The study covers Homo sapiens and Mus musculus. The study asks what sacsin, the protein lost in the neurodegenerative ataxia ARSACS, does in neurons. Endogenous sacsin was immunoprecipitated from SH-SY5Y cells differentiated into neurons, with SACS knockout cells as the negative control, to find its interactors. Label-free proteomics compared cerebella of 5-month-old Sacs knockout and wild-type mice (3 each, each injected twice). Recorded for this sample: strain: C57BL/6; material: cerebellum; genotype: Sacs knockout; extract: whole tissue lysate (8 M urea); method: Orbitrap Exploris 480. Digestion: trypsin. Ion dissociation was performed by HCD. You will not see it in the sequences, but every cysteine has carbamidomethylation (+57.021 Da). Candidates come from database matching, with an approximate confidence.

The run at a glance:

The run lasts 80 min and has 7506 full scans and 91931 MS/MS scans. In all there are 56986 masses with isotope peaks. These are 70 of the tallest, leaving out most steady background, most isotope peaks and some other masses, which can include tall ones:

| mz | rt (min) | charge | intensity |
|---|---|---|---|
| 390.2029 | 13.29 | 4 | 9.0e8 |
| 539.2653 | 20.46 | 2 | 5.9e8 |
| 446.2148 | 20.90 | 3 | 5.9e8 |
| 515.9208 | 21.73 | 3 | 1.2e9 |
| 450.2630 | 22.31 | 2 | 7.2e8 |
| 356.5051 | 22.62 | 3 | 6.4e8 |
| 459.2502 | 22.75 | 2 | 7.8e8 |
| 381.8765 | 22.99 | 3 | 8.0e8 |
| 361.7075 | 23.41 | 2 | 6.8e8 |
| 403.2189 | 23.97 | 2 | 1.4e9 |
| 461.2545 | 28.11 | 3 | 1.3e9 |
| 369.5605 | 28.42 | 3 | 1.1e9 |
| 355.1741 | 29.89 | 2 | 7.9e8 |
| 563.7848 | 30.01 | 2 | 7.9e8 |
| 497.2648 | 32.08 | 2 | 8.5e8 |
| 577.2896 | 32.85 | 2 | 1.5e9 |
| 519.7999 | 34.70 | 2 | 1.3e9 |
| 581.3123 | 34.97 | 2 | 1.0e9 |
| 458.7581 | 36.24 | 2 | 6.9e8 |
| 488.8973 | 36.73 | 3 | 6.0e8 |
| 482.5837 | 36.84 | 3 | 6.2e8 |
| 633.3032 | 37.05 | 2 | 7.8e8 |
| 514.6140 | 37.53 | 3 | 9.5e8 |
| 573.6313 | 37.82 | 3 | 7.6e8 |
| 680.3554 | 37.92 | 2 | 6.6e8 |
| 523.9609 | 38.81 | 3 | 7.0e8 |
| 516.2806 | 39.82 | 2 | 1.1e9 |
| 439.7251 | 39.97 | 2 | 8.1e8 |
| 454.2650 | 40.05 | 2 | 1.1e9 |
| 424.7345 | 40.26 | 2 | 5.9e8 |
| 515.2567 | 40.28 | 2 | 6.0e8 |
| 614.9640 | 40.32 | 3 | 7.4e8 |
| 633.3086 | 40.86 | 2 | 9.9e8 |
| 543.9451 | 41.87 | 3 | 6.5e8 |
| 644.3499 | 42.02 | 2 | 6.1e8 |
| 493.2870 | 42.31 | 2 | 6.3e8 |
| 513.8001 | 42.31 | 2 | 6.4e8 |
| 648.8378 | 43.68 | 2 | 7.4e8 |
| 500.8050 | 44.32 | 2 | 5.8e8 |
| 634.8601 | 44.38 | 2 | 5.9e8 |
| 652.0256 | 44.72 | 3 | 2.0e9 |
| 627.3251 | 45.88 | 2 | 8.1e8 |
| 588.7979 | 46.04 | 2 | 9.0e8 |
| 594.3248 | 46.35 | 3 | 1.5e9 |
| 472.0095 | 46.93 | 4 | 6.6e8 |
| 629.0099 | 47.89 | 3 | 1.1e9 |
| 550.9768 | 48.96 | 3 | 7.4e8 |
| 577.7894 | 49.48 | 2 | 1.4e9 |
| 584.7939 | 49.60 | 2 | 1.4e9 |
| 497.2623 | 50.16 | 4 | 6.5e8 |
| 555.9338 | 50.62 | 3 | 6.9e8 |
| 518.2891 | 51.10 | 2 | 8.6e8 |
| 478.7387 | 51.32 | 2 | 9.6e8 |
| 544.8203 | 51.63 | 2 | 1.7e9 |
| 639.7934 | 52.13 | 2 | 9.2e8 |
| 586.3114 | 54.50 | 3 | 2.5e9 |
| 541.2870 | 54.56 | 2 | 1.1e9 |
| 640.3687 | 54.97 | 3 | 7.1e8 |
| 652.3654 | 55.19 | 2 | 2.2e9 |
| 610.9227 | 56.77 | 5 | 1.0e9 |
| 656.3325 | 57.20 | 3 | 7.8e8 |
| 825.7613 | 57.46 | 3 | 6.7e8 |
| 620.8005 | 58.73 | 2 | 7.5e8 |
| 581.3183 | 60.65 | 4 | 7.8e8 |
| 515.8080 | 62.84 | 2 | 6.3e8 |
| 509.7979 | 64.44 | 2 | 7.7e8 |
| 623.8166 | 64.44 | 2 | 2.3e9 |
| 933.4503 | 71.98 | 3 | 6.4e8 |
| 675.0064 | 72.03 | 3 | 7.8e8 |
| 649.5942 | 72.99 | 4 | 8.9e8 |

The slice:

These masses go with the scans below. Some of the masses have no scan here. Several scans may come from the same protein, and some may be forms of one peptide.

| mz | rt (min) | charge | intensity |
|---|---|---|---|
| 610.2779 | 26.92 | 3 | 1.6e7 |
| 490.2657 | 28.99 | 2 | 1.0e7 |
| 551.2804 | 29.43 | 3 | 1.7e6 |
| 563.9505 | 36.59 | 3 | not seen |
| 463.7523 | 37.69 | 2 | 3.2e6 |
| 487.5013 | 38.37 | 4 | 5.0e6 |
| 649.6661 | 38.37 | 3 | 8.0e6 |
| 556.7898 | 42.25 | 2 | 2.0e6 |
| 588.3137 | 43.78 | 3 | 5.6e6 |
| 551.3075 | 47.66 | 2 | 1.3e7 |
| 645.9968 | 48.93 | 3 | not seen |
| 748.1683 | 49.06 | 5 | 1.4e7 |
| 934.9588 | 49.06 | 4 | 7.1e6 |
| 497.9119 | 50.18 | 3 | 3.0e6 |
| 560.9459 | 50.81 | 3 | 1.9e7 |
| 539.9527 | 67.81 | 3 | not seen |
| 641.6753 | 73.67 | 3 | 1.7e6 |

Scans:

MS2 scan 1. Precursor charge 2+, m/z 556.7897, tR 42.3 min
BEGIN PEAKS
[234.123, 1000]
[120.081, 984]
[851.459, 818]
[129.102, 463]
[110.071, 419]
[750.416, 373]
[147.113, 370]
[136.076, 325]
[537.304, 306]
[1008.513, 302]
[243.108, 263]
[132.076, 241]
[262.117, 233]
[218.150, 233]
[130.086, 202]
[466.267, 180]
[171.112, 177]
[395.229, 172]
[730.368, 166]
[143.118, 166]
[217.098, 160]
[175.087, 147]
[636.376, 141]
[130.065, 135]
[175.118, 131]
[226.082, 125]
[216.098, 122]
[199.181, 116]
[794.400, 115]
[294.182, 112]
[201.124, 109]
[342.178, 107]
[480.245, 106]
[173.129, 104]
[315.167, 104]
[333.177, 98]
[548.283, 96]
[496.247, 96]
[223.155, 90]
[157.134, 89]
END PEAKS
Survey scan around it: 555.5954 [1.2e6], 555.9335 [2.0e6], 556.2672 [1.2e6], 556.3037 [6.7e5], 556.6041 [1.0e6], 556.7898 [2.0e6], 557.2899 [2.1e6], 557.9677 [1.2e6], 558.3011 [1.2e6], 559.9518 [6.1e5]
Ion assignments: 120.081 is immonium F, 129.102 is y1-H2O, 130.086 is y1-NH3, 143.118 is int VA-CO, 147.113 is y1, 171.112 is int VA, 216.098 is int TN, 234.123 is a2, 262.117 is b2, 294.182 is y2, 315.167 is int TNV, 395.229 is y3, 466.267 is y4, 537.304 is y5, 548.283 is prec-NH3 2+, 636.376 is y6, 750.416 is y7, 851.459 is y8
Potential peptides: {"NFTNVAATFK": "high"}
From: ATP-citrate synthase (Acly, Q91V92)

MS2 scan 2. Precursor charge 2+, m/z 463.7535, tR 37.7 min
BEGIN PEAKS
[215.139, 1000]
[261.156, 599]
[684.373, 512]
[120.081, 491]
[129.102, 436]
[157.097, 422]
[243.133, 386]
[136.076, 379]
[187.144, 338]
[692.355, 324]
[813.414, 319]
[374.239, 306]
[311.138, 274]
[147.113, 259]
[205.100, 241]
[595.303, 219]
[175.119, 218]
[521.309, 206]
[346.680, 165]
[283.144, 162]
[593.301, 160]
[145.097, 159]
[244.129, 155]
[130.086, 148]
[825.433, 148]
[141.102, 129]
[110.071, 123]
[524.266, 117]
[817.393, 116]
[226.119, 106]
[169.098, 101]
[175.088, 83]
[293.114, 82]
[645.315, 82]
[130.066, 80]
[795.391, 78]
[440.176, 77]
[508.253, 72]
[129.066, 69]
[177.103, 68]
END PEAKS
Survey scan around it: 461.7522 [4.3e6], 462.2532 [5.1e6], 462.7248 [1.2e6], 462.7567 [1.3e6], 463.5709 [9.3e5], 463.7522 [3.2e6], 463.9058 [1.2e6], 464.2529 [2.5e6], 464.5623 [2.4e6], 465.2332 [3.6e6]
Ion assignments: 120.081 is immonium F, 129.102 is y1-H2O, 130.086 is y1-NH3, 136.076 is immonium Y, 147.113 is y1, 215.139 is a2, 243.133 is b2, 244.129 is y2-NH3, 261.156 is y2, 283.144 is int YF-CO, 293.114 is int EY, 311.138 is int YF, 374.239 is y3, 521.309 is y4, 684.373 is y5, 813.414 is y6
Potential peptides: {"LEYFINK": "high"}
From: Ryanodine receptor 2 (Ryr2, E9Q401) (or a close relative)

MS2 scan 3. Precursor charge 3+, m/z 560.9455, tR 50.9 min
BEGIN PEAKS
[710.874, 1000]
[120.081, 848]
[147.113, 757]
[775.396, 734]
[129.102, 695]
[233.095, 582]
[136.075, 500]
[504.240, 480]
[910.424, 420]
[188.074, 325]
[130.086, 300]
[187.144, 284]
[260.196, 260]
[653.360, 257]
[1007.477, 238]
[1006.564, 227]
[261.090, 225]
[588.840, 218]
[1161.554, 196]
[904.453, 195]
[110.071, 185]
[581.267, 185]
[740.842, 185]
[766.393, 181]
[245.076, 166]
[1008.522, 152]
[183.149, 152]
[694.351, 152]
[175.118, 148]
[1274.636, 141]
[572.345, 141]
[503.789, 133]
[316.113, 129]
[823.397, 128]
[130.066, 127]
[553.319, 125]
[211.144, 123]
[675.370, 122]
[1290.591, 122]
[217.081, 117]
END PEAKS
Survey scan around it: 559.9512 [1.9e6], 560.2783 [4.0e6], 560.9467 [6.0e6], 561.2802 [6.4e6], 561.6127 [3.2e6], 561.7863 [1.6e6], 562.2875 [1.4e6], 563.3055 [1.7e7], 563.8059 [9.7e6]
Ion assignments: 120.081 is immonium F, 129.102 is y1-H2O, 130.086 is y1-NH3, 147.113 is y1, 217.081 is int ED-CO, 233.095 is a2, 245.076 is int ED, 260.196 is y2, 261.090 is b2, 316.113 is int DEA, 503.789 is y9 2+, 553.319 is y10 2+, 588.840 is y11 2+, 653.360 is y12 2+, 710.874 is y13 2+, 766.393 is y14-H2O 2+, 775.396 is y14 2+, 1006.564 is y9
Potential peptides: {"MEDEAVLDRGASFLK": "high"}
From: Electrogenic sodium bicarbonate cotransporter 1 (Slc4a4, O88343)

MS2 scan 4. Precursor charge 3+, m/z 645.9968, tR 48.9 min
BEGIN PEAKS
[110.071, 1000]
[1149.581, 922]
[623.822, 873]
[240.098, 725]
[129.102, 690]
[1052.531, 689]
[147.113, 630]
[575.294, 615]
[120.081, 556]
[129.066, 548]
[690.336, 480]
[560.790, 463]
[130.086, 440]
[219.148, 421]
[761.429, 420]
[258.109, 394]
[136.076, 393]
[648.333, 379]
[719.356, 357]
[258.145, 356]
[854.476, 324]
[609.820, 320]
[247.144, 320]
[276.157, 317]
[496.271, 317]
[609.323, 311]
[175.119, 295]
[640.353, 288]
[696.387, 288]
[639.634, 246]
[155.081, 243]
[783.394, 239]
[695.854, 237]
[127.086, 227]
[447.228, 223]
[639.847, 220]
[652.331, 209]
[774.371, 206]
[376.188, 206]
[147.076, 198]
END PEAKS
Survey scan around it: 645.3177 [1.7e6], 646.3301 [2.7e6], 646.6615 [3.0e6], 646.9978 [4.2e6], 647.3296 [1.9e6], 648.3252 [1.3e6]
Ion assignments: 110.071 is immonium H, 120.081 is immonium F, 127.086 is int GP-CO, 155.081 is int GP, 175.119 is y1, 219.148 is a2, 247.144 is b2, 258.145 is int AVS, 376.188 is b3, 447.228 is b4, 575.294 is y10 2+, 623.822 is y11 2+, 652.331 is y12 2+, 690.336 is b7, 695.854 is y13 2+, 1052.531 is b11, 1149.581 is y10
Potential peptides: {"VFEAVSGPPPADLCHALR": "high"}
From: Elongation factor 1-beta (Eef1b, O70251)

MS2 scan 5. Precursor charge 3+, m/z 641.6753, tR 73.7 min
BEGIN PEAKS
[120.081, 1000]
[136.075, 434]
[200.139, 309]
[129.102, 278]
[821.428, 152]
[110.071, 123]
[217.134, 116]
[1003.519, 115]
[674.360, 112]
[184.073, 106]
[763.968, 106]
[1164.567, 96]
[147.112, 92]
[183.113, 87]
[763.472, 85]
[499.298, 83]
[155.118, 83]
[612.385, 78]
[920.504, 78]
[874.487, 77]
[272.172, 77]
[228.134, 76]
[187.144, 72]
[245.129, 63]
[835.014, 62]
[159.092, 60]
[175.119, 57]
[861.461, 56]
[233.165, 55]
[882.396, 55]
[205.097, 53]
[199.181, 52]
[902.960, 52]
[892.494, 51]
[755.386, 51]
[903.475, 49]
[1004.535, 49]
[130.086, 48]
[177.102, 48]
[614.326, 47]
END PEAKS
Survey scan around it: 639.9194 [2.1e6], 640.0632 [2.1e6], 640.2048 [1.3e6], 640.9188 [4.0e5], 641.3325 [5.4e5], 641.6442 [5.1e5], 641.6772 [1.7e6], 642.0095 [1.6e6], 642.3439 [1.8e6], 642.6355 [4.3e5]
Ion assignments: 120.081 is immonium F, 175.119 is y1, 177.102 is int GF-CO, 200.139 is int QV-CO, 205.097 is int GF, 228.134 is int QV, 272.172 is y2, 499.298 is y4, 612.385 is y5, 674.360 is b6, 821.428 is b7, 874.487 is y7, 903.475 is b8-NH3, 920.504 is b8, 1003.519 is y8, 1164.567 is b10
Potential peptides: {"ARGFLEFVEDFIQVPR": "high"}
From: RNA-binding protein FXR1 (Fxr1, Q61584)

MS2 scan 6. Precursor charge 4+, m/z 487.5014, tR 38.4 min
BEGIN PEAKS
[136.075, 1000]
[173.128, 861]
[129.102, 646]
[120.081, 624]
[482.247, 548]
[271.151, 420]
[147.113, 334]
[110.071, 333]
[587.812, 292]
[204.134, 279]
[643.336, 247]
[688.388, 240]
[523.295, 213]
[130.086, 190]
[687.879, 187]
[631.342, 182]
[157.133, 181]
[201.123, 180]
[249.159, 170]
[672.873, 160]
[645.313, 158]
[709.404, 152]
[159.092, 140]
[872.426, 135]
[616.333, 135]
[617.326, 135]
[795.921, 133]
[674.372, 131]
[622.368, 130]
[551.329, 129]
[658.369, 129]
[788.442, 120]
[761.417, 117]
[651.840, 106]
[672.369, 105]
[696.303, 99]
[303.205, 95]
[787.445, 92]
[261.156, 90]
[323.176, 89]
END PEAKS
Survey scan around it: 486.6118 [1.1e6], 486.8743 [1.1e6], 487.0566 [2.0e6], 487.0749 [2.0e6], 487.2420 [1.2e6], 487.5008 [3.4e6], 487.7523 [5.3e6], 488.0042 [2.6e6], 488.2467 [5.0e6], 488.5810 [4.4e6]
Ion assignments: 129.102 is y1-H2O, 130.086 is y1-NH3, 136.075 is immonium Y, 147.113 is y1, 204.134 is y2, 271.151 is b3, 303.205 is y3, 482.247 is b5, 523.295 is y10 2+, 587.812 is y11 2+, 643.336 is y12-NH3 2+, 645.313 is b6, 651.840 is y12 2+, 872.426 is b16 2+
Potential peptides: {"RGGPNYQEGLRVMGEVGK": "fairly high"}
From: ATP-citrate synthase (Acly, Q91V92)

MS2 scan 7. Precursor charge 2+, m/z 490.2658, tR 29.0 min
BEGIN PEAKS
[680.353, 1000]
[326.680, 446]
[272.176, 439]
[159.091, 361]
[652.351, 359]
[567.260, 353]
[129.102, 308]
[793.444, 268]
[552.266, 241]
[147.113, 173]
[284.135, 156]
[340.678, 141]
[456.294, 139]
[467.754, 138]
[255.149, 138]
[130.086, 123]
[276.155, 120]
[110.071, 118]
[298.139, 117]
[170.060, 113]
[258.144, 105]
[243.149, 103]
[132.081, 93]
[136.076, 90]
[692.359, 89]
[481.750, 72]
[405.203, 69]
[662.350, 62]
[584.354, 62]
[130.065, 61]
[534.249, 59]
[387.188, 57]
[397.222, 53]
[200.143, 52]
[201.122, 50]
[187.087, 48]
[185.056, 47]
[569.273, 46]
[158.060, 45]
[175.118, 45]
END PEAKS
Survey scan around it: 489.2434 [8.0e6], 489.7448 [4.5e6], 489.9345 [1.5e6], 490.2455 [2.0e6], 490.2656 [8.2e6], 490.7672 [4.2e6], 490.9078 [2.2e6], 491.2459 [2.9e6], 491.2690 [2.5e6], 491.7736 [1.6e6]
Ion assignments: 129.102 is y1-H2O, 130.086 is y1-NH3, 147.113 is y1, 159.091 is immonium W, 258.144 is y2-H2O, 272.176 is a2, 276.155 is y2, 340.678 is y5 2+, 387.188 is y3-H2O, 397.222 is y6 2+, 405.203 is y3, 481.750 is prec-NH3 2+, 534.249 is y4-H2O, 552.266 is y4, 662.350 is y5-H2O, 680.353 is y5, 793.444 is y6
Potential peptides: {"WIKFEEK": "high"}
From: Electrogenic sodium bicarbonate cotransporter 1 (Slc4a4, O88343) (or a close relative)

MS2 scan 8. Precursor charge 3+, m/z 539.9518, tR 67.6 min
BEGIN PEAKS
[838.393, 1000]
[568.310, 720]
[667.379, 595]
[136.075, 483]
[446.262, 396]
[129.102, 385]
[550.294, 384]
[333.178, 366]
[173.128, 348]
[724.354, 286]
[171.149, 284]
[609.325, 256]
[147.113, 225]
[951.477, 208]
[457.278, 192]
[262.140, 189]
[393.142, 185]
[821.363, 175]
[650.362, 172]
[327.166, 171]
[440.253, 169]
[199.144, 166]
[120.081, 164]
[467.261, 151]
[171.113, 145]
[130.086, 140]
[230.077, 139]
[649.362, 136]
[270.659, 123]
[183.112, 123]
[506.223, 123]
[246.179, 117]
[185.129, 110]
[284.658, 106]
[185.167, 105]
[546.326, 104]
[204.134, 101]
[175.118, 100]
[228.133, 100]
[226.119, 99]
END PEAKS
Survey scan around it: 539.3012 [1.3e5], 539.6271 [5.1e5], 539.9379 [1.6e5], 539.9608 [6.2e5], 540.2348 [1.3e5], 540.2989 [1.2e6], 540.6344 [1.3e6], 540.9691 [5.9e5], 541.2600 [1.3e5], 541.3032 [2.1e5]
Ion assignments: 129.102 is y1-H2O, 130.086 is y1-NH3, 136.075 is immonium Y, 147.113 is y1, 171.113 is a2, 185.129 is int LA, 226.119 is int PAG, 228.133 is int QV, 230.077 is int ND, 262.140 is y2, 327.166 is b4, 333.178 is y3, 393.142 is int NDY, 440.253 is b5, 446.262 is y4, 467.261 is int PAGLQ, 506.223 is int LNDY, 550.294 is b6-H2O, 568.310 is b6, 609.325 is y5, 649.362 is b7-H2O, 667.379 is b7, 724.354 is y6, 821.363 is y7-NH3, 838.393 is y7, 951.477 is y8
Potential peptides: {"TPAGLQVLNDYLADK": "high"}
From: Elongation factor 1-beta (Eef1b, O70251)

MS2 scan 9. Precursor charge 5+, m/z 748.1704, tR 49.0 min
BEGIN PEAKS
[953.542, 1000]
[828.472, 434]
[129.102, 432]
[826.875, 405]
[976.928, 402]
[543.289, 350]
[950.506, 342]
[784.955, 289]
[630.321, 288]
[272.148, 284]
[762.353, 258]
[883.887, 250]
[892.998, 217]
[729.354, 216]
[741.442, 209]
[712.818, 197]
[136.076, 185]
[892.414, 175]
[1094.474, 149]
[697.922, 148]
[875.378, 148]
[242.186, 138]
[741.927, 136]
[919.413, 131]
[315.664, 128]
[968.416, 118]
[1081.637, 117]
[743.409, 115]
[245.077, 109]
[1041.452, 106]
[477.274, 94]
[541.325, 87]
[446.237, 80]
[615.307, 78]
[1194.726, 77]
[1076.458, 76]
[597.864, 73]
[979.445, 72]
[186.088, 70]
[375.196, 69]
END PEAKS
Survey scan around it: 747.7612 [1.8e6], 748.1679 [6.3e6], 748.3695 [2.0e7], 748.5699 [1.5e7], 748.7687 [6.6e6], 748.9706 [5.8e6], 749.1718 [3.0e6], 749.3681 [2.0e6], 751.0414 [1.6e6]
Ion assignments: 136.076 is immonium Y, 186.088 is int NA, 242.186 is int LK, 245.077 is int DE, 272.148 is y5 2+, 315.664 is y6 2+, 375.196 is y3, 446.237 is y4, 477.274 is y9 2+, 541.325 is y10 2+, 543.289 is y5, 597.864 is y11 2+, 615.307 is b5, 630.321 is y6, 697.922 is y13 2+, 712.818 is b12 2+, 729.354 is b6, 741.442 is y14 2+, 743.409 is y7, 762.353 is b13 2+, 784.955 is y15 2+, 826.875 is b14 2+, 828.472 is y16 2+, 892.414 is b7, 892.998 is y17 2+, 919.413 is b16 2+, 950.506 is y18 2+, 953.542 is y9, 968.416 is b17-NH3 2+, 976.928 is b17 2+, 979.445 is b8, 1041.452 is b18 2+, 1076.458 is b9-H2O, 1081.637 is y10, 1094.474 is b9, 1194.726 is y11
Potential peptides: {"ERISENYSDKSDVENADESSSSILKPLISPAAER": "high"}
From: Electrogenic sodium bicarbonate cotransporter 1 (Slc4a4, O88343)

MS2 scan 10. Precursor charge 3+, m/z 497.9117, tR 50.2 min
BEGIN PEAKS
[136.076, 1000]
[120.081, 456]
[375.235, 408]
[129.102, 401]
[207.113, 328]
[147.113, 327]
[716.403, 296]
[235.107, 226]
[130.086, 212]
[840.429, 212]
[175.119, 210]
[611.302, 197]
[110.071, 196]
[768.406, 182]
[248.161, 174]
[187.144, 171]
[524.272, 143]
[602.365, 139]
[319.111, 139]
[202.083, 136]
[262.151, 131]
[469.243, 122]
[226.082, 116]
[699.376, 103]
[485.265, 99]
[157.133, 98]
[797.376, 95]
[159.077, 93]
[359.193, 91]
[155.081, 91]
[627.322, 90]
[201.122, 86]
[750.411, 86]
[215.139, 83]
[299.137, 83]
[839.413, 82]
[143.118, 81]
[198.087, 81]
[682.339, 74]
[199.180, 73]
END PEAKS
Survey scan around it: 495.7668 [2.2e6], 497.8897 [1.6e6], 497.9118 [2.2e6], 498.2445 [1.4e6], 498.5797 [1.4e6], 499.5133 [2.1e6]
Ion assignments: 175.119 is y1, 202.083 is b3, 262.151 is y2, 375.235 is y3, 602.365 is y5, 699.376 is y6-NH3, 716.403 is y6
Potential peptides: {"SGGMSNELNNIISR": "fairly high"}
From: ATP-citrate synthase (Acly, Q91V92)

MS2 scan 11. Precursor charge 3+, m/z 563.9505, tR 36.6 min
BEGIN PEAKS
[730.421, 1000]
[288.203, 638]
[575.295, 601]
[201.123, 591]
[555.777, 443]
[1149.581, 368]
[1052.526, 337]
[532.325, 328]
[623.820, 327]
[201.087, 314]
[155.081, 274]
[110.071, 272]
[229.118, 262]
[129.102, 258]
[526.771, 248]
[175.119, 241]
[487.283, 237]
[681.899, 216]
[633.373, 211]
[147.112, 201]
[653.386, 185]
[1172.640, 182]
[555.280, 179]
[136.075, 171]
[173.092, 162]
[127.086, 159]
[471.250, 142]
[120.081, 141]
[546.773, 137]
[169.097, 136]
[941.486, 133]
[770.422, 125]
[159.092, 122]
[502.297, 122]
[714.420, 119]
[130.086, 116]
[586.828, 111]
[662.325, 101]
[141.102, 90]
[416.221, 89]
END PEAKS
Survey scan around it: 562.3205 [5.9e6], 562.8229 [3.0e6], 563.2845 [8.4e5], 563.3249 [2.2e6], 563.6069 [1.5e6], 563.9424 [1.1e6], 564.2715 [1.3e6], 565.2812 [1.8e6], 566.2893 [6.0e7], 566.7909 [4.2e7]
Compared with scan 4, the neutral mass is about 246.14 Da lighter. Recurring here: scan 4's y1, y10, y10 2+ and y11 2+. Moved by the same mass: that scan's b4 to 201.087 (b2 here).
Ion assignments: 110.071 is immonium H, 173.092 is a2, 175.119 is y1, 201.087 is b2, 288.203 is y2, 526.771 is y9 2+, 575.295 is y10 2+, 623.820 is y11 2+, 1052.526 is y9, 1149.581 is y10
Potential peptides: {"EAVSGPPPADLCHALR": "fairly high"}
From: Elongation factor 1-beta (Eef1b, O70251)

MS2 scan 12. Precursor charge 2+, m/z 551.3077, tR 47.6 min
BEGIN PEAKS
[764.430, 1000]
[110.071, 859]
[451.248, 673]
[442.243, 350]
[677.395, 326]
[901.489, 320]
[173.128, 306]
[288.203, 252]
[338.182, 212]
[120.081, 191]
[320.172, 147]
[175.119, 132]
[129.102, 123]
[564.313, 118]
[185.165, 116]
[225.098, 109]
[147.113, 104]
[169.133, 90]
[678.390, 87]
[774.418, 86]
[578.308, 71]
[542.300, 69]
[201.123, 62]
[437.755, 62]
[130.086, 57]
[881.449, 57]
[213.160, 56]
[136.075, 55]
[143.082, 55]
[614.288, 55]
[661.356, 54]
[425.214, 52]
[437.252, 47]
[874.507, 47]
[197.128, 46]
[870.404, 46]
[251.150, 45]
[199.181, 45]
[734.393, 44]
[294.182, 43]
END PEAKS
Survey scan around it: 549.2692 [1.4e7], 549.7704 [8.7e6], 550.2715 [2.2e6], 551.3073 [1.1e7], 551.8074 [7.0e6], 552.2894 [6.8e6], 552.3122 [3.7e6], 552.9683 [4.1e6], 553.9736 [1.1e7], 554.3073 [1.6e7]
Ion assignments: 110.071 is immonium H, 120.081 is immonium F, 173.128 is a2, 175.119 is y1, 201.123 is b2, 225.098 is int HS, 251.150 is int LH, 288.203 is y2, 320.172 is b3-H2O, 338.182 is b3, 425.214 is b4, 442.243 is y7-H2O 2+, 451.248 is y7 2+, 542.300 is prec-H2O 2+, 564.313 is y4, 677.395 is y5, 764.430 is y6, 901.489 is y7
Potential peptides: {"SLHSLFELR": "high"}
From: Electrogenic sodium bicarbonate cotransporter 1 (Slc4a4, O88343) (or a close relative)

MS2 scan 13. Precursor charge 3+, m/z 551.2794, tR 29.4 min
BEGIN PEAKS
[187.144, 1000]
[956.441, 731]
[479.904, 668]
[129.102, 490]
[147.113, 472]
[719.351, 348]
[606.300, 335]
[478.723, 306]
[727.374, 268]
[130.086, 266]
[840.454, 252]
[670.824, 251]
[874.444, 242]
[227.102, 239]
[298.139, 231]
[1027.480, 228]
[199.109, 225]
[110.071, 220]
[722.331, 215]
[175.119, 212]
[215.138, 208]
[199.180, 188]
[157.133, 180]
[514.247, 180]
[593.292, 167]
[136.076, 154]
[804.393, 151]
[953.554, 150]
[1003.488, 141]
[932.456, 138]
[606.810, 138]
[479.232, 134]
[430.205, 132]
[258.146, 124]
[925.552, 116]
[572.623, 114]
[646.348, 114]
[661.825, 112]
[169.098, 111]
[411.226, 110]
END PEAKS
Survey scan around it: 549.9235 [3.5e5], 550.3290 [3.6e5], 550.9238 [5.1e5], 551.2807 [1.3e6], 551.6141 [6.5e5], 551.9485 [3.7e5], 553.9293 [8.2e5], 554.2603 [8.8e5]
Ion assignments: 110.071 is immonium H, 169.098 is int AP, 187.144 is a2, 199.109 is int PE-CO, 215.138 is b2, 227.102 is int PE, 298.139 is int PEA, 411.226 is int LPEA, 478.723 is y8 2+, 479.904 is y13 3+, 514.247 is y9 2+, 593.292 is y5, 606.300 is y11 2+, 661.825 is y12-H2O 2+, 670.824 is y12 2+, 719.351 is y13 2+, 722.331 is y6, 956.441 is y8, 1027.480 is y9
Potential peptides: {"TLPEALAPHETERTS": "high"}
From: NAD-dependent protein deacylase sirtuin-5, mitochondrial (Sirt5, Q8K2C6)

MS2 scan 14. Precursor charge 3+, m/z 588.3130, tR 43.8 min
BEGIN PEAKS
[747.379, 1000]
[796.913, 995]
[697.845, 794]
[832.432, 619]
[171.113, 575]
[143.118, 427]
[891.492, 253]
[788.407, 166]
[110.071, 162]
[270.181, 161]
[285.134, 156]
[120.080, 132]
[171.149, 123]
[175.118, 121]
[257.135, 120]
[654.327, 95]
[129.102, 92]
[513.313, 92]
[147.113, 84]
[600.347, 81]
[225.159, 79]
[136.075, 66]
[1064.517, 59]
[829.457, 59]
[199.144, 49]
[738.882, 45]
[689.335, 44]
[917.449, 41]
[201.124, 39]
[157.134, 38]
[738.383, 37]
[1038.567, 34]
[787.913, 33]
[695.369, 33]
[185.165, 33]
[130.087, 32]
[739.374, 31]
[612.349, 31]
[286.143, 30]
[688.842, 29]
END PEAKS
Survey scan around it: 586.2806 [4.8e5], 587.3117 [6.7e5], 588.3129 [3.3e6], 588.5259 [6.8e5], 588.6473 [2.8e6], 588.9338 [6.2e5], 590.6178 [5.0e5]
Ion assignments: 120.080 is immonium F, 143.118 is a2, 171.113 is b2, 171.149 is int VV-CO, 175.118 is y1, 199.144 is int VV, 270.181 is b3, 513.313 is y4, 600.347 is y5, 654.327 is y11 2+, 688.842 is y12-H2O 2+, 689.335 is y12-NH3 2+, 697.845 is y12 2+, 747.379 is y13 2+, 787.913 is y14-H2O 2+, 788.407 is y7, 796.913 is y14 2+, 829.457 is b8-NH3, 832.432 is y15 2+, 917.449 is y8, 1064.517 is y9
Potential peptides: {"VAVVSSRFEGMSPLQR": "high"}
From: BolA-like protein 1 (Bola1, Q9D8S9)

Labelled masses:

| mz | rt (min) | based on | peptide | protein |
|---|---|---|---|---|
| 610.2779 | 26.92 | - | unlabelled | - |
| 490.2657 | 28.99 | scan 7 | WIKFEEK | Slc4a4 (or a close relative) |
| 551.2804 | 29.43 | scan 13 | TLPEALAPHETERTS | Sirt5 |
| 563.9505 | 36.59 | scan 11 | EAVSGPPPADLCHALR | Eef1b |
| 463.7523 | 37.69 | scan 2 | LEYFINK | Ryr2 (or a close relative) |
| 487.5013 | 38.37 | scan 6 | RGGPNYQEGLRVMGEVGK | Acly |
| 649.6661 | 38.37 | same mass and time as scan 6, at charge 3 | RGGPNYQEGLRVMGEVGK | Acly |
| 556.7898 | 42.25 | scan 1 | NFTNVAATFK | Acly |
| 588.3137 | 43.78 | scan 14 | VAVVSSRFEGMSPLQR | Bola1 |
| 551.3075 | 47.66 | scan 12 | SLHSLFELR | Slc4a4 (or a close relative) |
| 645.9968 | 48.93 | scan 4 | VFEAVSGPPPADLCHALR | Eef1b |
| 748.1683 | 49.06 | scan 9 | ERISENYSDKSDVENADESSSSILKPLISPAAER | Slc4a4 |
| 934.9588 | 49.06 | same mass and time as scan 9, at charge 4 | ERISENYSDKSDVENADESSSSILKPLISPAAER | Slc4a4 |
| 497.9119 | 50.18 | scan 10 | SGGMSNELNNIISR | Acly |
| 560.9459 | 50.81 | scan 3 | MEDEAVLDRGASFLK | Slc4a4 |
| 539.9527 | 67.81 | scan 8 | TPAGLQVLNDYLADK | Eef1b |
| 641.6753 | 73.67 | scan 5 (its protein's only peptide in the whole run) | ARGFLEFVEDFIQVPR | Fxr1 (rests on one peptide) |

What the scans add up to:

- Scans 1, 6 and 10: 3 peptides of ATP-citrate synthase (Acly, Q91V92). These scans cover residues 346-355, 379-396 and 653-666 of its 1091 residues.
- Scans 3, 7, 9 and 12: 4 peptides of Electrogenic sodium bicarbonate cotransporter 1 (Slc4a4, O88343). These scans cover residues 1-15, 58-91, 131-137 and 154-162 of its 1079 residues. 2 of the peptides could also come from a close relative.
- Scans 4, 8 and 11: 3 peptides of Elongation factor 1-beta (Eef1b, O70251). These scans cover residues 8-22 and 37-54 of its 225 residues.